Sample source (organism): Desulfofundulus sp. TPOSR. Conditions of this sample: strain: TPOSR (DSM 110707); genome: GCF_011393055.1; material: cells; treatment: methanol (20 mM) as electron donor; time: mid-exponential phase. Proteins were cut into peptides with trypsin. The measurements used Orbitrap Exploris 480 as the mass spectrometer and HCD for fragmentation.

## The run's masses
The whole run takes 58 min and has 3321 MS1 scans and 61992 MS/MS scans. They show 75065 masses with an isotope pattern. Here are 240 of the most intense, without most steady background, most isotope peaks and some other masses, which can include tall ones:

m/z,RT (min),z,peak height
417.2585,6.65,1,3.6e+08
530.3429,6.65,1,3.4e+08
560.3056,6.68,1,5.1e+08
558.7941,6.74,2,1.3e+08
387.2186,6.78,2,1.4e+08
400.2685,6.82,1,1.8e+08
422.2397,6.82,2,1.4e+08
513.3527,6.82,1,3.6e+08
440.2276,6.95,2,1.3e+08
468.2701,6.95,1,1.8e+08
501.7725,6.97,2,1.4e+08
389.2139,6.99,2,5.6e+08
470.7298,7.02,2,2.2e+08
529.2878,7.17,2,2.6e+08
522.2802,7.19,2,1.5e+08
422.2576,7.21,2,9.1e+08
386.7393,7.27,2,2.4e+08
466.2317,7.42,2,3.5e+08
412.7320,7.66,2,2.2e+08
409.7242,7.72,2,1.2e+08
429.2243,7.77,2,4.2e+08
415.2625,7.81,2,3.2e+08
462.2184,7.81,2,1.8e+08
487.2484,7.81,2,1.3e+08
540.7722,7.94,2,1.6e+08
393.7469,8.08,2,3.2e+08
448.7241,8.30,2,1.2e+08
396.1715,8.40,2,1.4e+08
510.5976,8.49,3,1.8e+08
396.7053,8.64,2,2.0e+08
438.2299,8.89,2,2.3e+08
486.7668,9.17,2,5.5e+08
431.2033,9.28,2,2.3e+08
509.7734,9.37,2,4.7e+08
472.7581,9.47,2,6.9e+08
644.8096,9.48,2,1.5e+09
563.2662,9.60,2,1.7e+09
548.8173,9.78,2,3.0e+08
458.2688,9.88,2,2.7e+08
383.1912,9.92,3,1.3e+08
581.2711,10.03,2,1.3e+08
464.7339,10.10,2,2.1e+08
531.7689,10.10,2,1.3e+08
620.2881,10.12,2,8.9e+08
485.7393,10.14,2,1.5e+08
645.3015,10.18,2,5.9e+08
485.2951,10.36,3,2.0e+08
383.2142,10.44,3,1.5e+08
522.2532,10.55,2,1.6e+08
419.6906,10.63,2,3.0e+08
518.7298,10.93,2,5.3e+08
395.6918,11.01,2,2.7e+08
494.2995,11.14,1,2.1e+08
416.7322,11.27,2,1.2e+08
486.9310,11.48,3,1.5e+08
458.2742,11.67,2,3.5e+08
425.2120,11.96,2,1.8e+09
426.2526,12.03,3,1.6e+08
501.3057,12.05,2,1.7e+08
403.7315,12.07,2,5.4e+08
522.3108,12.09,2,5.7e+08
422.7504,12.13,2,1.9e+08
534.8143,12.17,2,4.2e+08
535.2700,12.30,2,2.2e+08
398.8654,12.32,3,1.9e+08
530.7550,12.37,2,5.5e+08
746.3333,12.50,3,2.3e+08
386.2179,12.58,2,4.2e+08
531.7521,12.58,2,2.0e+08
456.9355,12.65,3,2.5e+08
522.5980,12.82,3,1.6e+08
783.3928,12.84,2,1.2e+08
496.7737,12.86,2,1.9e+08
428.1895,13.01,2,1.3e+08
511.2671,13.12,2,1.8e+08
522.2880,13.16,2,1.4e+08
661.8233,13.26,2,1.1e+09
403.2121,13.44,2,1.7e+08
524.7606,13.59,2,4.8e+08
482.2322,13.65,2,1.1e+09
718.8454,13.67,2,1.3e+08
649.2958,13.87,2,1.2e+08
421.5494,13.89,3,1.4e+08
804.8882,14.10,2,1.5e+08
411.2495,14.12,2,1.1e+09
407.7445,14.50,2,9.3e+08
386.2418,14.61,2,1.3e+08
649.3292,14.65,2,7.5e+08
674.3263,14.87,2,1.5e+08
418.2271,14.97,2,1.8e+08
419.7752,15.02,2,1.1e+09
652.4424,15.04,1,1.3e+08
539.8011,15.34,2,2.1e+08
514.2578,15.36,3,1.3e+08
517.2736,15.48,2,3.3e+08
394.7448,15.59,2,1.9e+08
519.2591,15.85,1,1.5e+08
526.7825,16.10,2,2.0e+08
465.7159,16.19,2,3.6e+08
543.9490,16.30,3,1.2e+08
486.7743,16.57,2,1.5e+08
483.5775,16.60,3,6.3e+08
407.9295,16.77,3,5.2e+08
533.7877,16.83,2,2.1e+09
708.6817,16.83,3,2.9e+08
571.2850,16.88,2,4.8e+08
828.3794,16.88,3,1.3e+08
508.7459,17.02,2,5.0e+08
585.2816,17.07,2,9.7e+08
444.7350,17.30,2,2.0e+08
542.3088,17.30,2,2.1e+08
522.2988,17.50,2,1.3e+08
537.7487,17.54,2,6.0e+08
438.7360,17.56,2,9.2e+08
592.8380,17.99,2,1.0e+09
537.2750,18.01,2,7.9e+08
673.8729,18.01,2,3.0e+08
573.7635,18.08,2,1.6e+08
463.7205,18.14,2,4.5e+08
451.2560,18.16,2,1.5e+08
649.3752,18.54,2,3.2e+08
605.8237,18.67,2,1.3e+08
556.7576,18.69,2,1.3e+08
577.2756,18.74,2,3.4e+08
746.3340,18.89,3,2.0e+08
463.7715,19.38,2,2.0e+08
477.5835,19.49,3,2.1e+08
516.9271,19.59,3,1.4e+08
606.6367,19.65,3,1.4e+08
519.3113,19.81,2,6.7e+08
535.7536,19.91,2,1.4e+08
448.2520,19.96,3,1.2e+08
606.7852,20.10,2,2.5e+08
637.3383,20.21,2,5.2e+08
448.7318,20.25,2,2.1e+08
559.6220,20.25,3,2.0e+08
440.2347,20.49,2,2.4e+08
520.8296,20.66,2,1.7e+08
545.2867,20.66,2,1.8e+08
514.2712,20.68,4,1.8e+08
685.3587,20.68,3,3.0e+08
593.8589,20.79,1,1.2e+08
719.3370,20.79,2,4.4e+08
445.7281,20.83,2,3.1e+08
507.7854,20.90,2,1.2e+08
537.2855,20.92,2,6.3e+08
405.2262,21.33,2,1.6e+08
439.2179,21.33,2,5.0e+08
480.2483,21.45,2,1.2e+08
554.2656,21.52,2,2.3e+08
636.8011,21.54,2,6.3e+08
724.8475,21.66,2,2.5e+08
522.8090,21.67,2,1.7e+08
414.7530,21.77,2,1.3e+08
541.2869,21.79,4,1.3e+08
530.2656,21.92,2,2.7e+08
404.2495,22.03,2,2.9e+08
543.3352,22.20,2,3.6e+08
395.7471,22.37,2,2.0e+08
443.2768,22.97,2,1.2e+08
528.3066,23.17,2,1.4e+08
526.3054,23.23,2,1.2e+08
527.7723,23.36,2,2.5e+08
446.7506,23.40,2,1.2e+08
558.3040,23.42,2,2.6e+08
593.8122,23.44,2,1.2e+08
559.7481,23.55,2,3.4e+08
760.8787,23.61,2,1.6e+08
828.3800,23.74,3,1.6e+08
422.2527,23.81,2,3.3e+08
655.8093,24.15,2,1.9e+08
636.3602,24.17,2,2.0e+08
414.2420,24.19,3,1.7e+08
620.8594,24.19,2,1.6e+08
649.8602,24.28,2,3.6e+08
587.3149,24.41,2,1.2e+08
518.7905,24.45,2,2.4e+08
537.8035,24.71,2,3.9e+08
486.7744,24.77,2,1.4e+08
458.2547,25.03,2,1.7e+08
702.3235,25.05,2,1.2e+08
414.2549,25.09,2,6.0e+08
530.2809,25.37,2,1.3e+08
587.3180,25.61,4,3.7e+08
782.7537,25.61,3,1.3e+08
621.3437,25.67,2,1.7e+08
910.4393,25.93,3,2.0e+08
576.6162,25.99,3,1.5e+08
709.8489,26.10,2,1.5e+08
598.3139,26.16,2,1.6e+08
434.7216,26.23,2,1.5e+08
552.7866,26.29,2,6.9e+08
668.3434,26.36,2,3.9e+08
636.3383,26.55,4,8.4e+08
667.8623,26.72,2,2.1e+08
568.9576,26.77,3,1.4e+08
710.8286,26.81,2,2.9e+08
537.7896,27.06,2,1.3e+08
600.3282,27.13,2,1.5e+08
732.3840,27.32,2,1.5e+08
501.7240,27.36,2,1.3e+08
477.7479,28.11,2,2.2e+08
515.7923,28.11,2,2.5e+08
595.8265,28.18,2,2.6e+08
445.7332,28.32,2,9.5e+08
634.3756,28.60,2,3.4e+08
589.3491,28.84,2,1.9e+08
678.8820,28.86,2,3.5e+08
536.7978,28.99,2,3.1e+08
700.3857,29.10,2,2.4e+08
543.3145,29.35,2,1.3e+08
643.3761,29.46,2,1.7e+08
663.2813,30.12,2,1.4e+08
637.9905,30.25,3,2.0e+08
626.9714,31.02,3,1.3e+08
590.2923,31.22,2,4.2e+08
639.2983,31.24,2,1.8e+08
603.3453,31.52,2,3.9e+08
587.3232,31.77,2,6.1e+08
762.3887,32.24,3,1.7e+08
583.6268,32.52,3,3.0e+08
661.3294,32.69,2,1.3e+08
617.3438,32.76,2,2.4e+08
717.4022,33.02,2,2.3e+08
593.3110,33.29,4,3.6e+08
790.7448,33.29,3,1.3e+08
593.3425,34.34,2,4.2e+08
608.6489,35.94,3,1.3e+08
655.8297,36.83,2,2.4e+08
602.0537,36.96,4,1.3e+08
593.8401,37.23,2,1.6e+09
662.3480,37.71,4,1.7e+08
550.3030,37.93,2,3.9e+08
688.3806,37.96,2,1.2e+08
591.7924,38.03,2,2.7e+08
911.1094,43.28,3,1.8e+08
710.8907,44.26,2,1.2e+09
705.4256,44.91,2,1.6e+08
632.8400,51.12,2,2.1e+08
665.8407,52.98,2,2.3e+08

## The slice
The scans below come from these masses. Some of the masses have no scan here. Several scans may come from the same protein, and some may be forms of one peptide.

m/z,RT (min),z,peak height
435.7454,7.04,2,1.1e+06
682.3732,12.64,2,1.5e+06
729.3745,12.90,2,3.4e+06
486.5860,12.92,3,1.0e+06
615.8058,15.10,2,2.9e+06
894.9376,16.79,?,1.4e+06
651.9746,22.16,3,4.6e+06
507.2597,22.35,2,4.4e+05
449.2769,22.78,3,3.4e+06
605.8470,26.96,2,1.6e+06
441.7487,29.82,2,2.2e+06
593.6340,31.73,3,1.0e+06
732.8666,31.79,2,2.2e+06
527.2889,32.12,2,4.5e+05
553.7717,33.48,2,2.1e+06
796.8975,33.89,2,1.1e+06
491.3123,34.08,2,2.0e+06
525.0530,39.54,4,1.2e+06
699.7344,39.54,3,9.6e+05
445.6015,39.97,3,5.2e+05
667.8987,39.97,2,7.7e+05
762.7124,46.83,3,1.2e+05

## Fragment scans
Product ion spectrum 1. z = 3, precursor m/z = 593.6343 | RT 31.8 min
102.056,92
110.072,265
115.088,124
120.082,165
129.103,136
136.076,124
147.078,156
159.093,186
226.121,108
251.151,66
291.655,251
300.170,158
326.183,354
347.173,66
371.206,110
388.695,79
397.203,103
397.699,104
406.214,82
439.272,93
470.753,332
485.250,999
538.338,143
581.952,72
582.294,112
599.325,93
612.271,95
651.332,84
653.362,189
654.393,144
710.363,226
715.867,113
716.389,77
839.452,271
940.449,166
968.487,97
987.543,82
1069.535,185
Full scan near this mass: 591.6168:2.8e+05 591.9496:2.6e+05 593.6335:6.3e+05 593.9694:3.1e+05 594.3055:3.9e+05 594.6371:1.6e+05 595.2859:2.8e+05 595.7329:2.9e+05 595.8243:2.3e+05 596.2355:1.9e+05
Interpretation: RVDNPQTEWDVLHGL
P(correct): 0.99
Next best: n/a
From: Adenine-specific DNA methylase, contains a Zn-ribbon domain (SAMN02745219_00716, A0A1M6CPJ4, Desulfofundulus thermosubterraneus)
Annotated peaks: y3 +HGL = 326.183; y4 +L = 439.272; y5 +V = 538.338; y6 +D = 653.362; y7 +W = 839.452; y8 +E = 968.487; y9 +T = 1069.535; b3 +RVD = 371.206; b4 +N = 485.250; b5 +P = 582.294; b5^2 = 291.655; b6 +Q = 710.363; b7^2 +T = 406.214; b8 +E = 940.449; b2-NH3^2 = 120.082; b6-NH3^2 = 347.173; b7-H2O^2 = 397.203; b7-NH3^2 = 397.699; b10-H2O^2 = 612.271; internal PQ = 226.121; internal LH = 251.151; imm. E = 102.056; imm. H = 110.072; imm. W = 159.093

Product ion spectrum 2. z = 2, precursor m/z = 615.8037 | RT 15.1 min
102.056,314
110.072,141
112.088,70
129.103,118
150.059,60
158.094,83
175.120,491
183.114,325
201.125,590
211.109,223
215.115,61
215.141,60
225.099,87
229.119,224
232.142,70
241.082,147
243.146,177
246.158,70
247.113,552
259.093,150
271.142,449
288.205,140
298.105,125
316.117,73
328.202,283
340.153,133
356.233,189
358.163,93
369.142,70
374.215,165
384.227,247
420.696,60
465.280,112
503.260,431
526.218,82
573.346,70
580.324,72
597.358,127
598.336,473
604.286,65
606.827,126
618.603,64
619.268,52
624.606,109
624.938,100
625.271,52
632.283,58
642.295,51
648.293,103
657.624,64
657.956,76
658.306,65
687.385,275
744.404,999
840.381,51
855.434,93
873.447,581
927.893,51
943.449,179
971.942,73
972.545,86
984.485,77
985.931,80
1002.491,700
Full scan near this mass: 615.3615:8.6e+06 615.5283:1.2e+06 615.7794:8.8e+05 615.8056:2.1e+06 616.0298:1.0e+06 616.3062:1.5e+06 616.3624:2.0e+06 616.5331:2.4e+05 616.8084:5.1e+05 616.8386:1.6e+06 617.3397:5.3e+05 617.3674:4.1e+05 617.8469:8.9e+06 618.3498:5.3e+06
Interpretation: EVEEGALEQAR
P(correct): 0.99
Next best: n/a
From: 3'-phosphate/5'-hydroxy nucleic acid ligase (SAMN02745219_00991, A0A1M6DNX5, Desulfofundulus thermosubterraneus)
Annotated peaks: y1 +R = 175.120; y2 +A = 246.158; y3 +Q = 374.215; y4 +E = 503.260; y6 +AL = 687.385; y7 +G = 744.404; y8 +E = 873.447; y9 +E = 1002.491; b2 +EV = 229.119; b3 +E = 358.163; y1-NH3 = 158.094; y5-H2O = 598.336; y8-H2O = 855.434; y9-H2O = 984.485; b2-H2O = 211.109; b3-H2O = 340.153; b5-H2O = 526.218; a1 = 102.056; a2 = 201.125; internal EE-H2O = 241.082; internal EE = 259.093; internal EEG-H2O = 298.105; internal EEG = 316.117; imm. R-NH3 = 112.088

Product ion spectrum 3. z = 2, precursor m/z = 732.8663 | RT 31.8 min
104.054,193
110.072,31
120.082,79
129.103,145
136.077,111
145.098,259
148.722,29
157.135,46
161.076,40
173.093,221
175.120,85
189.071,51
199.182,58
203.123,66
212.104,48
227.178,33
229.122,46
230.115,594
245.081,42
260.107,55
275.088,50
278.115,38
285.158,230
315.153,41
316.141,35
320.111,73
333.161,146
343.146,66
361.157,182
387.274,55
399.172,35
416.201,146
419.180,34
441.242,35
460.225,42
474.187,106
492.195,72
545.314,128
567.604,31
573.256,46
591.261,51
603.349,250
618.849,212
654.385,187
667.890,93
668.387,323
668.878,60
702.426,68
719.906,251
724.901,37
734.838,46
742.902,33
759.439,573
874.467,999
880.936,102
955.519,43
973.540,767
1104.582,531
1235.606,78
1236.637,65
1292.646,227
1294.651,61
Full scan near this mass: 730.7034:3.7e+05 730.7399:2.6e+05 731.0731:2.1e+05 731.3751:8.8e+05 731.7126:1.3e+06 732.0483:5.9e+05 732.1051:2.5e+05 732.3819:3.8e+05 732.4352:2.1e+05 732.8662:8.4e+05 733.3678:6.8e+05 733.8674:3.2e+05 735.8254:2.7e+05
Interpretation: TAGMMVDGVSEVLR
P(correct): 0.99
Next best: n/a
From: CheW protein (SAMN02745219_02755, A0A1M6K151, Desulfofundulus thermosubterraneus)
Annotated peaks: y1 +R = 175.120; y3 +VL = 387.274; y5 +SE = 603.349; y6 +V = 702.426; y7 +G = 759.439; y8 +D = 874.467; y9 +V = 973.540; y10 +M = 1104.582; y11 +M = 1235.606; y12 +G = 1292.646; b2 +TA = 173.093; b3 +G = 230.115; b4 +M = 361.157; b5 +M = 492.195; b6 +V = 591.261; y9-H2O = 955.519; b3-H2O = 212.104; b4-H2O = 343.146; b5-H2O = 474.187; b6-H2O = 573.256; a2 = 145.098; a4 = 333.161; internal GM-CO = 161.076; internal GM = 189.071; internal AGM = 260.107; internal GMM = 320.111; internal GMMV = 419.180; imm. M = 104.054

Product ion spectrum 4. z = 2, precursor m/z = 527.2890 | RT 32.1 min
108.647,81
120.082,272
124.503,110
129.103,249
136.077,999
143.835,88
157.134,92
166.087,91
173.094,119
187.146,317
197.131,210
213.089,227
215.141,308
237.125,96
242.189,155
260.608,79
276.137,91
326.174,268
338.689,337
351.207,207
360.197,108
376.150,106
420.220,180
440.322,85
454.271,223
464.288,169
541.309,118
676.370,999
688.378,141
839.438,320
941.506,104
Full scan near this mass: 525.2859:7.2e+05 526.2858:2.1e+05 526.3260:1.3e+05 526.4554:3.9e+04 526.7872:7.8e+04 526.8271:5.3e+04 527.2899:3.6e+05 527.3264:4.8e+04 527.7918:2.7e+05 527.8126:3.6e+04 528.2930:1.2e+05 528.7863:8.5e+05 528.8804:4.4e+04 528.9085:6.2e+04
Interpretation: ITYPDLKGF
P(correct): 0.99
Next best: n/a
From: Glyoxylase, beta-lactamase superfamily II (SAMN02745219_03428, A0A1M6MG75, Desulfofundulus thermosubterraneus)
Annotated peaks: y1 +F = 166.087; y3 +KG = 351.207; y4 +L = 464.288; y6 +PD = 676.370; y6^2 = 338.689; y7 +Y = 839.438; y7^2 = 420.220; b2 +IT = 215.141; b2-H2O = 197.131; b3-H2O = 360.197; a2 = 187.146; internal PD = 213.089; internal LK = 242.189; internal PDL = 326.174; internal YPD = 376.150; internal PDLK = 454.271; imm. F = 120.082; imm. Y = 136.077

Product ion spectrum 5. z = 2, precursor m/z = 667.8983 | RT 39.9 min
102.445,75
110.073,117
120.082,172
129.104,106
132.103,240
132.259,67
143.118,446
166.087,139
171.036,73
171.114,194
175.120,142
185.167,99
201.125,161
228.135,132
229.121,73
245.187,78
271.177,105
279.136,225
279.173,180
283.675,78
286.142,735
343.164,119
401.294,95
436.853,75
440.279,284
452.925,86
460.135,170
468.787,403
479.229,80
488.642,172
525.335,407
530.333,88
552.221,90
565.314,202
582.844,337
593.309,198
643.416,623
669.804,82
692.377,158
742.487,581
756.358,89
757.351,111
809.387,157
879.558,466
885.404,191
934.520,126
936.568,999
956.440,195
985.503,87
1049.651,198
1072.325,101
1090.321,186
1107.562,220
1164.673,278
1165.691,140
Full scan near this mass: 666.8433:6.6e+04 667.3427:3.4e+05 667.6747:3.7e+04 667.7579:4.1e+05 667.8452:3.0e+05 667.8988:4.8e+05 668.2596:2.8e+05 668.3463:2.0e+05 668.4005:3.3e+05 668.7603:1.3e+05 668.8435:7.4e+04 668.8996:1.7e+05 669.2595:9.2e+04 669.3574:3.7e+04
Interpretation: GIDIGHVLEIIR
P(correct): 0.99
Next best: n/a
From: CheW protein (SAMN02745219_02755, A0A1M6K151, Desulfofundulus thermosubterraneus)
Annotated peaks: y1 +R = 175.120; y3 +II = 401.294; y4 +E = 530.333; y5 +L = 643.416; y6 +V = 742.487; y7 +H = 879.558; y7^2 = 440.279; y8 +G = 936.568; y8^2 = 468.787; y9 +I = 1049.651; y9^2 = 525.335; y10 +D = 1164.673; y10^2 = 582.844; b2 +GI = 171.114; b3 +D = 286.142; b6 +IGH = 593.309; b7 +V = 692.377; y2-NH3 = 271.177; a2 = 143.118; a6 = 565.314; internal ID-CO = 201.125; internal ID = 229.121; imm. H = 110.073

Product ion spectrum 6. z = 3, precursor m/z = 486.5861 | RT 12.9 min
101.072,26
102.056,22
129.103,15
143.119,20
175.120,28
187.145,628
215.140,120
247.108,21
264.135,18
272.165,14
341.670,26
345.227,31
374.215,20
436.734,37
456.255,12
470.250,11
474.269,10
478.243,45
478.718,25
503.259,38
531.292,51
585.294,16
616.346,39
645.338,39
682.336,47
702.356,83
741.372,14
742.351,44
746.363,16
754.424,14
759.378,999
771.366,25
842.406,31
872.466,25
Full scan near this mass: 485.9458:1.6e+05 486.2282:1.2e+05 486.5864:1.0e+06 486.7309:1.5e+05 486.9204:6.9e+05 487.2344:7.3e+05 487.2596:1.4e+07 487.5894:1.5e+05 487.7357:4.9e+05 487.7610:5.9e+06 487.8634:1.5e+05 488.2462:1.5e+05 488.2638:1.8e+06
Relative to scan 2, this peptide measures about 227.14 Da heavier. Shared peaks include that scan's y1, y3 and y4. Moved by the same mass: that scan's b2 to 456.255 (b4 here), b3 to 585.294 (b5 here).
Interpretation: AREVEEGALEQAR
P(correct): 0.90
Next best: n/a
From: 3'-phosphate/5'-hydroxy nucleic acid ligase (SAMN02745219_00991, A0A1M6DNX5, Desulfofundulus thermosubterraneus)
Annotated peaks: y1 +R = 175.120; y3 +QA = 374.215; y4 +E = 503.259; y5 +L = 616.346; b4 = 456.255; b5 +E = 585.294; b7 +EG = 771.366; b8 +A = 842.406; b9^2 +L = 478.243; imm. Q = 101.072; imm. E = 102.056

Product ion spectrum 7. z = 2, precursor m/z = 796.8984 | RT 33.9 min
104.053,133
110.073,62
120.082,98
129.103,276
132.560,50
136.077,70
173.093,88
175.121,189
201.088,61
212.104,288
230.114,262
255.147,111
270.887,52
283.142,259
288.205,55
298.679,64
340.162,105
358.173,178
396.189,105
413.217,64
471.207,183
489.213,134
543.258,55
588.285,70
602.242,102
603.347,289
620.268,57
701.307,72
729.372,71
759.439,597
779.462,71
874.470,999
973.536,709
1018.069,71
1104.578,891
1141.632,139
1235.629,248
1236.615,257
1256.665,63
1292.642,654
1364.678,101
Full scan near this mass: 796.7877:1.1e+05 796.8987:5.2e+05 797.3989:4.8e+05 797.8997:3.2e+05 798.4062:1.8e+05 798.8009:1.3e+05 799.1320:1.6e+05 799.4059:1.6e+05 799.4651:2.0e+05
Relative to scan 3, this peptide measures about 128.06 Da heavier. Shared peaks include that scan's y1, y5, y7, y8, y9, y10, y11 and y12. Shifted by that mass: that scan's b3 to 358.173 (b5 here), b4 to 489.213 (b6 here), b5 to 620.268 (b7 here).
Interpretation: GATAGMMVDGVSEVLR
P(correct): 0.99
Next best: n/a
From: CheW protein (SAMN02745219_02755, A0A1M6K151, Desulfofundulus thermosubterraneus)
Annotated peaks: y1 +R = 175.121; y2 +L = 288.205; y5 +SEV = 603.347; y7 +GV = 759.439; y8 +D = 874.470; y9 +V = 973.536; y10 +M = 1104.578; y11 +M = 1235.629; y12 +G = 1292.642; b3 +GAT = 230.114; b5 +AG = 358.173; b6 +M = 489.213; b7 +M = 620.268; b3-H2O = 212.104; b4-H2O = 283.142; b5-H2O = 340.162; b6-H2O = 471.207; b7-H2O = 602.242; b8-H2O = 701.307; internal AT = 173.093; imm. M = 104.053

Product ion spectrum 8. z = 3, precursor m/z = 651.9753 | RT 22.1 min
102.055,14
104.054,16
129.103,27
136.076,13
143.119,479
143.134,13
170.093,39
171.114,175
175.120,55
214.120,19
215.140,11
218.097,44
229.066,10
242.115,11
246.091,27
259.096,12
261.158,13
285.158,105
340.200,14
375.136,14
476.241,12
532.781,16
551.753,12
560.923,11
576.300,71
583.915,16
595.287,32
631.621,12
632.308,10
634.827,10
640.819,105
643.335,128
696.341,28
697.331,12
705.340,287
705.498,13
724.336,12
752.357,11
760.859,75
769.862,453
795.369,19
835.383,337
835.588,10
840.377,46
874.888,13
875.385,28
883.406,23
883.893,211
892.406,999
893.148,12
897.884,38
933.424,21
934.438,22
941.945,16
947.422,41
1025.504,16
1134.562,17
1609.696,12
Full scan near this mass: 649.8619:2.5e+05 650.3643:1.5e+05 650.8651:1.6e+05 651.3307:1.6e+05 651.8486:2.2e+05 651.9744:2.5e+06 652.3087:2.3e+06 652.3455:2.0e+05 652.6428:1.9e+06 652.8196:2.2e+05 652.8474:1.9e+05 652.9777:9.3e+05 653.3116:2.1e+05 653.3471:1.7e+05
Interpretation: AVNMEEESLRAEQYER
P(correct): 0.99
Next best: n/a
From: Putative heme d1 biosynthesis radical SAM protein NirJ2 (SAMN02745219_03071, A0A1M6L7A9, Desulfofundulus thermosubterraneus)
Annotated peaks: y1 +R = 175.120; y4 +QYE = 595.287; y5 +E = 724.336; y6 +A = 795.369; y7^2 +R = 476.241; y8^2 +L = 532.781; y9^2 +S = 576.300; y10^2 +E = 640.819; y11^2 +E = 705.340; y12^2 +E = 769.862; y13^2 +M = 835.383; y14^2 +N = 892.406; y15^2 +V = 941.945; b2 +AV = 171.114; b3 +N = 285.158; y7-NH3 = 934.438; y9-NH3 = 1134.562; y10-NH3^2 = 632.308; y11-H2O^2 = 696.341; y12-H2O^2 = 760.859; y14-H2O^2 = 883.406; y14-NH3^2 = 883.893; y15-NH3^2 = 933.424; a2 = 143.119; internal VN = 214.120; internal NM-CO = 218.097; internal NM = 246.091; internal EE = 259.096; internal NME = 375.136; imm. E = 102.055; imm. M = 104.054; imm. Y = 136.076

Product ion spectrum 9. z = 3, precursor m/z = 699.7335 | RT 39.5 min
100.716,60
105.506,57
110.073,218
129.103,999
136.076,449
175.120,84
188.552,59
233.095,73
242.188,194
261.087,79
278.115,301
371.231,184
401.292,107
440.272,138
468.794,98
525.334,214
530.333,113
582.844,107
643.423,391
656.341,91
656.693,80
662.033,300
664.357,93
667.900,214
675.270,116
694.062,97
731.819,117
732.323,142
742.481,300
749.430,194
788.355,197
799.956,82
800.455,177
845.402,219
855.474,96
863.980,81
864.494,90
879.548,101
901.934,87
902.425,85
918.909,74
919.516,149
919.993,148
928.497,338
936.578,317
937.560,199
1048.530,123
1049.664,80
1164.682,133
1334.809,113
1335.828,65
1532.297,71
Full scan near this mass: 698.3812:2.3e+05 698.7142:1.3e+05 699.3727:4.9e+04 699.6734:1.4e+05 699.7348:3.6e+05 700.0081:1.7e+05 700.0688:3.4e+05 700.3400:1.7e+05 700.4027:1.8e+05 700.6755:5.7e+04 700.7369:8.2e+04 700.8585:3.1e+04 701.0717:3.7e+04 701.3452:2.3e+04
Relative to scan 5, the neutral mass is about 762.40 Da heavier. The peaks in common include scan 5's y7, y7^2, y8, y8^2, y9, y9^2, y10 and y10^2. Shifted by that mass: that scan's b3 to 1048.530 (b9 here).
Interpretation: LKEQTYGIDIGHVLEIIR
P(correct): 0.99
Next best: n/a
From: CheW protein (SAMN02745219_02755, A0A1M6K151, Desulfofundulus thermosubterraneus)
Annotated peaks: y1 +R = 175.120; y3 +II = 401.292; y4 +E = 530.333; y5 +L = 643.423; y6 +V = 742.481; y7 +H = 879.548; y7^2 = 440.272; y8 +G = 936.578; y8^2 = 468.794; y9 +I = 1049.664; y9^2 = 525.334; y10 +D = 1164.682; y10^2 = 582.844; y12 +GI = 1334.809; y12^2 = 667.900; y13^2 +Y = 749.430; y14^2 +T = 799.956; y15^2 +Q = 863.980; y16^2 +E = 928.497; b2 +LK = 242.188; b3 +E = 371.231; b9 = 1048.530; y15-NH3^2 = 855.474; y16-H2O^2 = 919.516; y16-NH3^2 = 919.993; parent-NH3^3 = 694.062; imm. H = 110.073; imm. Y = 136.076

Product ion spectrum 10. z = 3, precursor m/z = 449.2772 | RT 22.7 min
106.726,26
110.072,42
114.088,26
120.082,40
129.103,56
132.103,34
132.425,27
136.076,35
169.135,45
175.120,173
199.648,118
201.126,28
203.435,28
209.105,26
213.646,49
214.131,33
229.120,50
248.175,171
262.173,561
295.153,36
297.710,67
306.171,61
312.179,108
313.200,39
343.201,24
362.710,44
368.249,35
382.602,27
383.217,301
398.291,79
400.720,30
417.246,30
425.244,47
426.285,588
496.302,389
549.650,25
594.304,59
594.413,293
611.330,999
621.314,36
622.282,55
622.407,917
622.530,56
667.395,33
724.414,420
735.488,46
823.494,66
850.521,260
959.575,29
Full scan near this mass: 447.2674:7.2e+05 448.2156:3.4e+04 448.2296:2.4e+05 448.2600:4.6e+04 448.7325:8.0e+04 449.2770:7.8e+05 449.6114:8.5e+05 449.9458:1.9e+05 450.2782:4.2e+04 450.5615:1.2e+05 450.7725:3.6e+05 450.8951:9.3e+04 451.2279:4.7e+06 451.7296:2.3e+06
Interpretation: GRVIPVIDLAHR
P(correct): 0.99
Next best: n/a
From: CheW protein (SAMN02745219_02755, A0A1M6K151, Desulfofundulus thermosubterraneus)
Annotated peaks: y1 +R = 175.120; y2 +H = 312.179; y3 +A = 383.217; y4 +L = 496.302; y5 +D = 611.330; y5^2 = 306.171; y6 +I = 724.414; y6^2 = 362.710; b2 +GR = 214.131; b3 +V = 313.200; b4 +I = 426.285; b4^2 = 213.646; b5^2 +P = 262.173; b6 +V = 622.407; b7 +I = 735.488; b7^2 = 368.249; b8 +D = 850.521; y2-NH3 = 295.153; y5-NH3 = 594.304; b8-NH3^2 = 417.246; a4 = 398.291; a6 = 594.413; internal ID-CO = 201.126; internal AH = 209.105; internal ID = 229.120; internal PVID = 425.244; imm. H = 110.072

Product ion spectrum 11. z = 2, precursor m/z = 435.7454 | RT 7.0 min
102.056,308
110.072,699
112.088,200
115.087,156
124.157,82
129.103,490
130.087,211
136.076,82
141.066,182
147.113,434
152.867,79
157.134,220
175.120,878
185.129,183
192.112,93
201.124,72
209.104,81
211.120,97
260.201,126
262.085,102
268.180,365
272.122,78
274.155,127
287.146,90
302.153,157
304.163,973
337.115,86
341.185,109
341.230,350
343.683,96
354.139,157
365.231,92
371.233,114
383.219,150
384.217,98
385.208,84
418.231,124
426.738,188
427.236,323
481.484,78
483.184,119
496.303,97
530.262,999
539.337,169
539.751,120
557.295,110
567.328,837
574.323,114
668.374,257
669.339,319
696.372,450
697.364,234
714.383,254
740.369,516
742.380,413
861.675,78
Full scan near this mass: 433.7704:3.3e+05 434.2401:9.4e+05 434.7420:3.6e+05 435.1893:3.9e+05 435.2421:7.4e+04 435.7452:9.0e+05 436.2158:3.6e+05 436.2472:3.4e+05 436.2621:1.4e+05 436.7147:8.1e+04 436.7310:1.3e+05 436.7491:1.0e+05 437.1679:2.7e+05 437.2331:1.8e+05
Interpretation: LARPEER
P(correct): 0.70
Next best: n/a
From: Adenine-specific DNA methylase, contains a Zn-ribbon domain (SAMN02745219_00716, A0A1M6CPJ4, Desulfofundulus thermosubterraneus), if the peptide is right
Annotated peaks: y1 +R = 175.120; y2 +E = 304.163; y4 +PE = 530.262; y5^2 +R = 343.683; b2 +LA = 185.129; b3 +R = 341.230; b5 +PE = 567.328; b6 +E = 696.372; y5-NH3 = 669.339; y6-NH3 = 740.369; a2 = 157.134; a5 = 539.337; a6 = 668.374; parent-H2O^2 = 426.738; parent-NH3^2 = 427.236; imm. E = 102.056; imm. R-NH3 = 112.088

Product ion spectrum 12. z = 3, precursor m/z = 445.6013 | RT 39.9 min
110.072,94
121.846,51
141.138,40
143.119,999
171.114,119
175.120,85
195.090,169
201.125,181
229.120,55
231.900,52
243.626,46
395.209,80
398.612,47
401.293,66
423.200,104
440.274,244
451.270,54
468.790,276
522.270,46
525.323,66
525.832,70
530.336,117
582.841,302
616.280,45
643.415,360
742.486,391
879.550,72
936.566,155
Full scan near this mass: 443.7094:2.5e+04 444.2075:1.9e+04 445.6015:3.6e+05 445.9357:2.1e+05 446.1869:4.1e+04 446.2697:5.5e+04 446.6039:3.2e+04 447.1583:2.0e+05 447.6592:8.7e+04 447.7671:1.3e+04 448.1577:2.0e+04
The same neutral mass as scan 5, in a different charge state and at about the same time. Shared peaks include scan 5's y5, y6, y7, y7^2, y8, y8^2, y9^2 and y10^2.
Interpretation: GIDIGHVLEIIR
P(correct): 0.99
Next best: n/a
From: CheW protein (SAMN02745219_02755, A0A1M6K151, Desulfofundulus thermosubterraneus)
Annotated peaks: y1 +R = 175.120; y3 +II = 401.293; y4 +E = 530.336; y5 +L = 643.415; y6 +V = 742.486; y7 +H = 879.550; y7^2 = 440.274; y8 +G = 936.566; y8^2 = 468.790; y9^2 +I = 525.323; y10^2 +D = 582.841; b2 +GI = 171.114; a2 = 143.119; internal GH = 195.090; internal ID-CO = 201.125; internal ID = 229.120; internal DIGH = 423.200; imm. H = 110.072

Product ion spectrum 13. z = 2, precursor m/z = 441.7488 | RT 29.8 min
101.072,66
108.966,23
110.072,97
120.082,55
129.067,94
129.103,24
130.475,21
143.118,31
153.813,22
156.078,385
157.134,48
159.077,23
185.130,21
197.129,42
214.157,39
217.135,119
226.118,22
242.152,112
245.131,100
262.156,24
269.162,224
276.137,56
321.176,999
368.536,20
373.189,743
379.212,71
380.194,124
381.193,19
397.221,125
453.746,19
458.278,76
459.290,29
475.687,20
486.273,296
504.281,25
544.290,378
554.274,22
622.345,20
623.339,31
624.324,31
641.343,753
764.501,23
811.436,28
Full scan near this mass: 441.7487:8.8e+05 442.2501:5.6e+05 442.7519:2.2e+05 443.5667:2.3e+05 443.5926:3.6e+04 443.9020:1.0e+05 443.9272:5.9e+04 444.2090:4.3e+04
Interpretation: AGLPFQIH
P(correct): 0.99
Next best: n/a
From: Putative heme d1 biosynthesis radical SAM protein NirJ2 (SAMN02745219_03071, A0A1M6L7A9, Desulfofundulus thermosubterraneus)
Annotated peaks: y1 +H = 156.078; y2 +I = 269.162; y3 +Q = 397.221; y4 +F = 544.290; y5 +P = 641.343; y5^2 = 321.176; b2 +AG = 129.067; b3 +L = 242.152; b5 +PF = 486.273; y3-H2O = 379.212; y3-NH3 = 380.194; a2 = 101.072; a3 = 214.157; a5 = 458.278; internal PF-CO = 217.135; internal PF = 245.131; internal FQ = 276.137; internal PFQ = 373.189; imm. H = 110.072; imm. F = 120.082

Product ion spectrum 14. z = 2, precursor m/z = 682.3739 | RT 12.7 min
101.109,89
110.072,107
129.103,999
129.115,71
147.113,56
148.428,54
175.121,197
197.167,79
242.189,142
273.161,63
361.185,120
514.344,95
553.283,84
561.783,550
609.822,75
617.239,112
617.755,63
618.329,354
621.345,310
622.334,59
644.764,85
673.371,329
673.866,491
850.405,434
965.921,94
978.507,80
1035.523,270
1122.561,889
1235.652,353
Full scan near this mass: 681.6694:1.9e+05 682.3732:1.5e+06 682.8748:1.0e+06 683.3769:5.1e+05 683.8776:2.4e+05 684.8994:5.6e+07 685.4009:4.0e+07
Interpretation: KLSGKNDFIGER
P(correct): 0.99
Next best: n/a
From: Glyoxylase, beta-lactamase superfamily II (SAMN02745219_03428, A0A1M6MG75, Desulfofundulus thermosubterraneus)
Annotated peaks: y1 +R = 175.121; y3 +GE = 361.185; y5 +FI = 621.345; y7 +ND = 850.405; y8 +K = 978.507; y9 +G = 1035.523; y10 +S = 1122.561; y10^2 = 561.783; y11 +L = 1235.652; y11^2 = 618.329; b2 +KL = 242.189; b5 +SGK = 514.344; y11-NH3^2 = 609.822; a1 = 101.109; parent-H2O^2 = 673.371; parent-NH3^2 = 673.866; imm. R = 129.115

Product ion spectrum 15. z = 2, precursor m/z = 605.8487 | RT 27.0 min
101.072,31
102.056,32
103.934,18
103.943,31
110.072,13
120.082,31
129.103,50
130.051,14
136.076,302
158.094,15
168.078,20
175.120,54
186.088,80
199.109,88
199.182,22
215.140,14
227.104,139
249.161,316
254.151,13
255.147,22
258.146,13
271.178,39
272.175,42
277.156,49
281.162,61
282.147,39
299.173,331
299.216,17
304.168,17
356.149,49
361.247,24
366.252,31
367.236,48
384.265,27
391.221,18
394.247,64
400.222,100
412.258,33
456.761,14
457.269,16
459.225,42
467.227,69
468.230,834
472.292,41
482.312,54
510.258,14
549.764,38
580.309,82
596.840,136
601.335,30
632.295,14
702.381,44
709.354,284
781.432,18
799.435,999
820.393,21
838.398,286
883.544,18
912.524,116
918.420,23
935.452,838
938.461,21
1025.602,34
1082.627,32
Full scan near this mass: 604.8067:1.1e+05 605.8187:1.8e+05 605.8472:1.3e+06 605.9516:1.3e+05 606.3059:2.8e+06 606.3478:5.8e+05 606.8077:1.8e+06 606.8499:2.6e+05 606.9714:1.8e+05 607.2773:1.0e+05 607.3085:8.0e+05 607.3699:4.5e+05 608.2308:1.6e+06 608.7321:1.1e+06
Interpretation: QGLIPTESIPR
P(correct): 0.99
Next best: n/a
From: Adenine-specific DNA methylase, contains a Zn-ribbon domain (SAMN02745219_00716, A0A1M6CPJ4, Desulfofundulus thermosubterraneus)
Annotated peaks: y1 +R = 175.120; y2 +P = 272.175; y4 +SI = 472.292; y5 +E = 601.335; y6 +T = 702.381; y7 +P = 799.435; y7^2 = 400.222; y8 +I = 912.524; y8^2 = 456.761; y9 +L = 1025.602; y10 +G = 1082.627; b2 +QG = 186.088; b3 +L = 299.173; b4 +I = 412.258; y2-NH3 = 255.147; y7-H2O = 781.432; y7-H2O^2 = 391.221; b2-H2O = 168.078; b3-H2O = 281.162; b3-NH3 = 282.147; b4-H2O = 394.247; a1 = 101.072; a2 = 158.094; a3 = 271.178; a4 = 384.265; parent-H2O^2 = 596.840; imm. E = 102.056

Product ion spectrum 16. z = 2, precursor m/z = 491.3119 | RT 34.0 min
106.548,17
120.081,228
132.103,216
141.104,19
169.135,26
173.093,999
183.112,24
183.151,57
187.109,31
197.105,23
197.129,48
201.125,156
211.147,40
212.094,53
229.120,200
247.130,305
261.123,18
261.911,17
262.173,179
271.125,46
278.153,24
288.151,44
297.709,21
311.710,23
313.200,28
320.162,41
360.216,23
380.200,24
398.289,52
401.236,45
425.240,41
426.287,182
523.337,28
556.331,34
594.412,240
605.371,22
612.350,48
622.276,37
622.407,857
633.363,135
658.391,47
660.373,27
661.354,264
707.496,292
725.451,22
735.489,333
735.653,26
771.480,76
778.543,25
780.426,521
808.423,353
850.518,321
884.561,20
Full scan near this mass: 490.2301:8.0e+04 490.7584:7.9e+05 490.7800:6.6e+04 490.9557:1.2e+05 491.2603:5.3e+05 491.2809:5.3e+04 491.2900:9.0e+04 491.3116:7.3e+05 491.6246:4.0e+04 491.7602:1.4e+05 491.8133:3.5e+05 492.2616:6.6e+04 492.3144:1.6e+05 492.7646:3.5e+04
Relative to scan 10, the neutral mass is about 364.20 Da lighter. Recurring here: that scan's b3, b4, b5^2, b6, b7 and b8. Moved by the same mass: that scan's y4 to 132.103 (y1 here), y5 to 247.130 (y2 here), y6 to 360.216 (y3 here).
Interpretation: GRVIPVIDL
P(correct): 0.99
Next best: n/a
From: CheW protein (SAMN02745219_02755, A0A1M6K151, Desulfofundulus thermosubterraneus)
Annotated peaks: y1 +L = 132.103; y2 +D = 247.130; y3 +I = 360.216; y5 +PV = 556.331; b3 +GRV = 313.200; b4 +I = 426.287; b5 +P = 523.337; b5^2 = 262.173; b6 +V = 622.407; b6^2 = 311.710; b7 +I = 735.489; b8 +D = 850.518; y2-H2O = 229.120; b2-NH3 = 197.105; b6-NH3 = 605.371; a4 = 398.289; a6 = 594.412; a7 = 707.496; internal PVID = 425.240

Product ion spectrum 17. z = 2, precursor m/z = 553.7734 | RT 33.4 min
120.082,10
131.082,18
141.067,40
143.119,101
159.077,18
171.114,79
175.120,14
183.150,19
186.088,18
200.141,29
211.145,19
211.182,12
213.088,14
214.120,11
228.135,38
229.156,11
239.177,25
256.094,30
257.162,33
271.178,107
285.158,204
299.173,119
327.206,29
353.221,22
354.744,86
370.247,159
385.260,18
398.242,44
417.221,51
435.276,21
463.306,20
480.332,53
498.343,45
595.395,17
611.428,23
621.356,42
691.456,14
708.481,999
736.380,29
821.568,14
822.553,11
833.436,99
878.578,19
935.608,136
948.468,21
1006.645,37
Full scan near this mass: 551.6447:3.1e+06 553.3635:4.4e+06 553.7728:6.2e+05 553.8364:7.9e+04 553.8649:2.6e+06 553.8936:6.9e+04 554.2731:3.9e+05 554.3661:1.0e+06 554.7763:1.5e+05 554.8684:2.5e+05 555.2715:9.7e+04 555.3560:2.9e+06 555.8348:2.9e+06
Interpretation: GTDPDWFLR
P(correct): 0.90
Next best: n/a
From: Adenine-specific DNA methylase, contains a Zn-ribbon domain (SAMN02745219_00716, A0A1M6CPJ4, Desulfofundulus thermosubterraneus)
Annotated peaks: y1 +R = 175.120; y3 +FL = 435.276; y4 +W = 621.356; y5 +D = 736.380; y6 +P = 833.436; y6^2 = 417.221; y7 +D = 948.468; b2 +GT = 159.077; y2-NH3 = 271.178; b2-H2O = 141.067; b3-H2O = 256.094; a2 = 131.082; imm. F = 120.082

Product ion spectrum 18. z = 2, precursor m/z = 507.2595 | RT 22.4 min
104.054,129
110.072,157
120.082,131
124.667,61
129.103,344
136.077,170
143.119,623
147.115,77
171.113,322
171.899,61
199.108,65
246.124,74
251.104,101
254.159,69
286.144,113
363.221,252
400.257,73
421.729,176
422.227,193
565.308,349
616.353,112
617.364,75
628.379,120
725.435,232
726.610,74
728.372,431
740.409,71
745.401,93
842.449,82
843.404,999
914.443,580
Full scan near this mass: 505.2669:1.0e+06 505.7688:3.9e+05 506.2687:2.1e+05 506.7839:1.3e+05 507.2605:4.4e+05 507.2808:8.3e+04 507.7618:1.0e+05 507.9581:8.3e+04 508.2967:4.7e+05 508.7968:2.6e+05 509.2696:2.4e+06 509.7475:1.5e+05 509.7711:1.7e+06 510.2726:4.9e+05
Interpretation: VADYYNRL
P(correct): 0.98
Next best: n/a
From: 3'-phosphate/5'-hydroxy nucleic acid ligase (SAMN02745219_00991, A0A1M6DNX5, Desulfofundulus thermosubterraneus)
Annotated peaks: y4 = 565.308; y5 +Y = 728.372; y6 +D = 843.404; y7 +A = 914.443; b2 +VA = 171.113; b3 +D = 286.144; a2 = 143.119; imm. Y = 136.077

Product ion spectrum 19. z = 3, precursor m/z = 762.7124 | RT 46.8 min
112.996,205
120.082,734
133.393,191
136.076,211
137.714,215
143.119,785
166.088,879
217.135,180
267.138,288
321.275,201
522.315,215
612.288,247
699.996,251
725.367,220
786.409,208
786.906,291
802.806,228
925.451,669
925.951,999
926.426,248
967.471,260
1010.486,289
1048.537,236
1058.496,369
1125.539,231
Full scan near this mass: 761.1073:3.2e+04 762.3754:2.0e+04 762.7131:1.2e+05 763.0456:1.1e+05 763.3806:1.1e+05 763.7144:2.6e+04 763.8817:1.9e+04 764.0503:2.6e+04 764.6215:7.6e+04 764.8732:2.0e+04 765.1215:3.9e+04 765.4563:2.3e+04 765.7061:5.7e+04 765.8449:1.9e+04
Interpretation: none found

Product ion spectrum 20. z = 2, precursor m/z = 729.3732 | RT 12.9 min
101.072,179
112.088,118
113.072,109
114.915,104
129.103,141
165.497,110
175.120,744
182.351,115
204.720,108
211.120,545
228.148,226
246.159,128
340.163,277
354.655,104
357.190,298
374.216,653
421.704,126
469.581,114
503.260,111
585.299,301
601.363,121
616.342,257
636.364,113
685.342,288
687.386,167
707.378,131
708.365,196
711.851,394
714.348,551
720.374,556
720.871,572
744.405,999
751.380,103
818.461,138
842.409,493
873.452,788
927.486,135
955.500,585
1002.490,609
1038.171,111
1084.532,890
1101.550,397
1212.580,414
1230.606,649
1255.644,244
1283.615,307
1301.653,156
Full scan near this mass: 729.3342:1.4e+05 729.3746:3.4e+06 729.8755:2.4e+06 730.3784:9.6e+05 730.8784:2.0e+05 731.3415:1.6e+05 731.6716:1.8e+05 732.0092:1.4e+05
The same neutral mass as scan 6, at another charge and at about the same time. Recurring here: that scan's b5, b8, y1, y3, y4 and y5.
Interpretation: AREVEEGALEQAR
P(correct): 0.99
Next best: n/a
From: 3'-phosphate/5'-hydroxy nucleic acid ligase (SAMN02745219_00991, A0A1M6DNX5, Desulfofundulus thermosubterraneus)
Annotated peaks: y1 +R = 175.120; y2 +A = 246.159; y3 +Q = 374.216; y4 +E = 503.260; y5 +L = 616.342; y6 +A = 687.386; y7 +G = 744.405; y8 +E = 873.452; y9 +E = 1002.490; y10 +V = 1101.550; y11 +E = 1230.606; b2 +AR = 228.148; b3 +E = 357.190; b5 +VE = 585.299; b6 +E = 714.348; b8 +GA = 842.409; b8^2 = 421.704; b9 +L = 955.500; b10 +E = 1084.532; b11 +Q = 1212.580; b12 +A = 1283.615; y12-NH3^2 = 685.342; b2-NH3 = 211.120; b3-NH3 = 340.163; parent-H2O^2 = 720.374; parent-NH3^2 = 720.871; imm. Q = 101.072; imm. R-NH3 = 112.088

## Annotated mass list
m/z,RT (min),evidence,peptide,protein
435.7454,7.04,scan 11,LARPEER (uncertain),"Adenine-specific DNA methylase, contains a Zn-ribbon domain (A0A1M6CPJ4), if the peptide is right"
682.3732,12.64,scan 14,KLSGKNDFIGER,"Glyoxylase, beta-lactamase superfamily II (A0A1M6MG75)"
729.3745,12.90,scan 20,AREVEEGALEQAR,3'-phosphate/5'-hydroxy nucleic acid ligase (A0A1M6DNX5)
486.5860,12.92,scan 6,AREVEEGALEQAR,3'-phosphate/5'-hydroxy nucleic acid ligase (A0A1M6DNX5)
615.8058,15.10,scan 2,EVEEGALEQAR,3'-phosphate/5'-hydroxy nucleic acid ligase (A0A1M6DNX5)
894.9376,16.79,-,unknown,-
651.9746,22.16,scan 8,AVNMEEESLRAEQYER,Putative heme d1 biosynthesis radical SAM protein NirJ2 (A0A1M6L7A9)
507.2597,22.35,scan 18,VADYYNRL,3'-phosphate/5'-hydroxy nucleic acid ligase (A0A1M6DNX5)
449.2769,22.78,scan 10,GRVIPVIDLAHR,CheW protein (A0A1M6K151)
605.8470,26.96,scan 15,QGLIPTESIPR,"Adenine-specific DNA methylase, contains a Zn-ribbon domain (A0A1M6CPJ4)"
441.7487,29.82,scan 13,AGLPFQIH,Putative heme d1 biosynthesis radical SAM protein NirJ2 (A0A1M6L7A9)
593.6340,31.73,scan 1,RVDNPQTEWDVLHGL,"Adenine-specific DNA methylase, contains a Zn-ribbon domain (A0A1M6CPJ4)"
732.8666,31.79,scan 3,TAGMMVDGVSEVLR,CheW protein (A0A1M6K151)
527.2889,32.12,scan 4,ITYPDLKGF,"Glyoxylase, beta-lactamase superfamily II (A0A1M6MG75)"
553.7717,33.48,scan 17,GTDPDWFLR,"Adenine-specific DNA methylase, contains a Zn-ribbon domain (A0A1M6CPJ4)"
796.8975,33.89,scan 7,GATAGMMVDGVSEVLR,CheW protein (A0A1M6K151)
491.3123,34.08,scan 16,GRVIPVIDL,CheW protein (A0A1M6K151)
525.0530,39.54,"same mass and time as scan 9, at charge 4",LKEQTYGIDIGHVLEIIR,CheW protein (A0A1M6K151)
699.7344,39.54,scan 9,LKEQTYGIDIGHVLEIIR,CheW protein (A0A1M6K151)
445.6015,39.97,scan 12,GIDIGHVLEIIR,CheW protein (A0A1M6K151)
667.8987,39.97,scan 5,GIDIGHVLEIIR,CheW protein (A0A1M6K151)
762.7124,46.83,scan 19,unknown,-

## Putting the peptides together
- Scans 1, 15 and 17: 3 peptides of Adenine-specific DNA methylase, contains a Zn-ribbon domain (SAMN02745219_00716, A0A1M6CPJ4, Desulfofundulus thermosubterraneus). These scans cover residues 67-75, 503-513 and 1008-1022 of its 1077 residues. Scan 11 may belong here too.
- Scans 2, 6, 18 and 20: 3 peptides of 3'-phosphate/5'-hydroxy nucleic acid ligase (SAMN02745219_00991, A0A1M6DNX5, Desulfofundulus thermosubterraneus). These scans cover residues 15-27 and 174-181 of its 384 residues.
- Scans 3, 5, 7, 9, 10, 12 and 16: 6 peptides of CheW protein (SAMN02745219_02755, A0A1M6K151, Desulfofundulus thermosubterraneus). These scans cover residues 16-33, 55-66 and 87-102 of its 164 residues.
- Scans 4 and 14: 2 peptides of Glyoxylase, beta-lactamase superfamily II (SAMN02745219_03428, A0A1M6MG75, Desulfofundulus thermosubterraneus). These scans cover residues 94-105 and 273-281 of its 316 residues.
- Scans 8 and 13: 2 peptides of Putative heme d1 biosynthesis radical SAM protein NirJ2 (SAMN02745219_03071, A0A1M6L7A9, Desulfofundulus thermosubterraneus). These scans cover residues 137-144 and 181-196 of its 333 residues.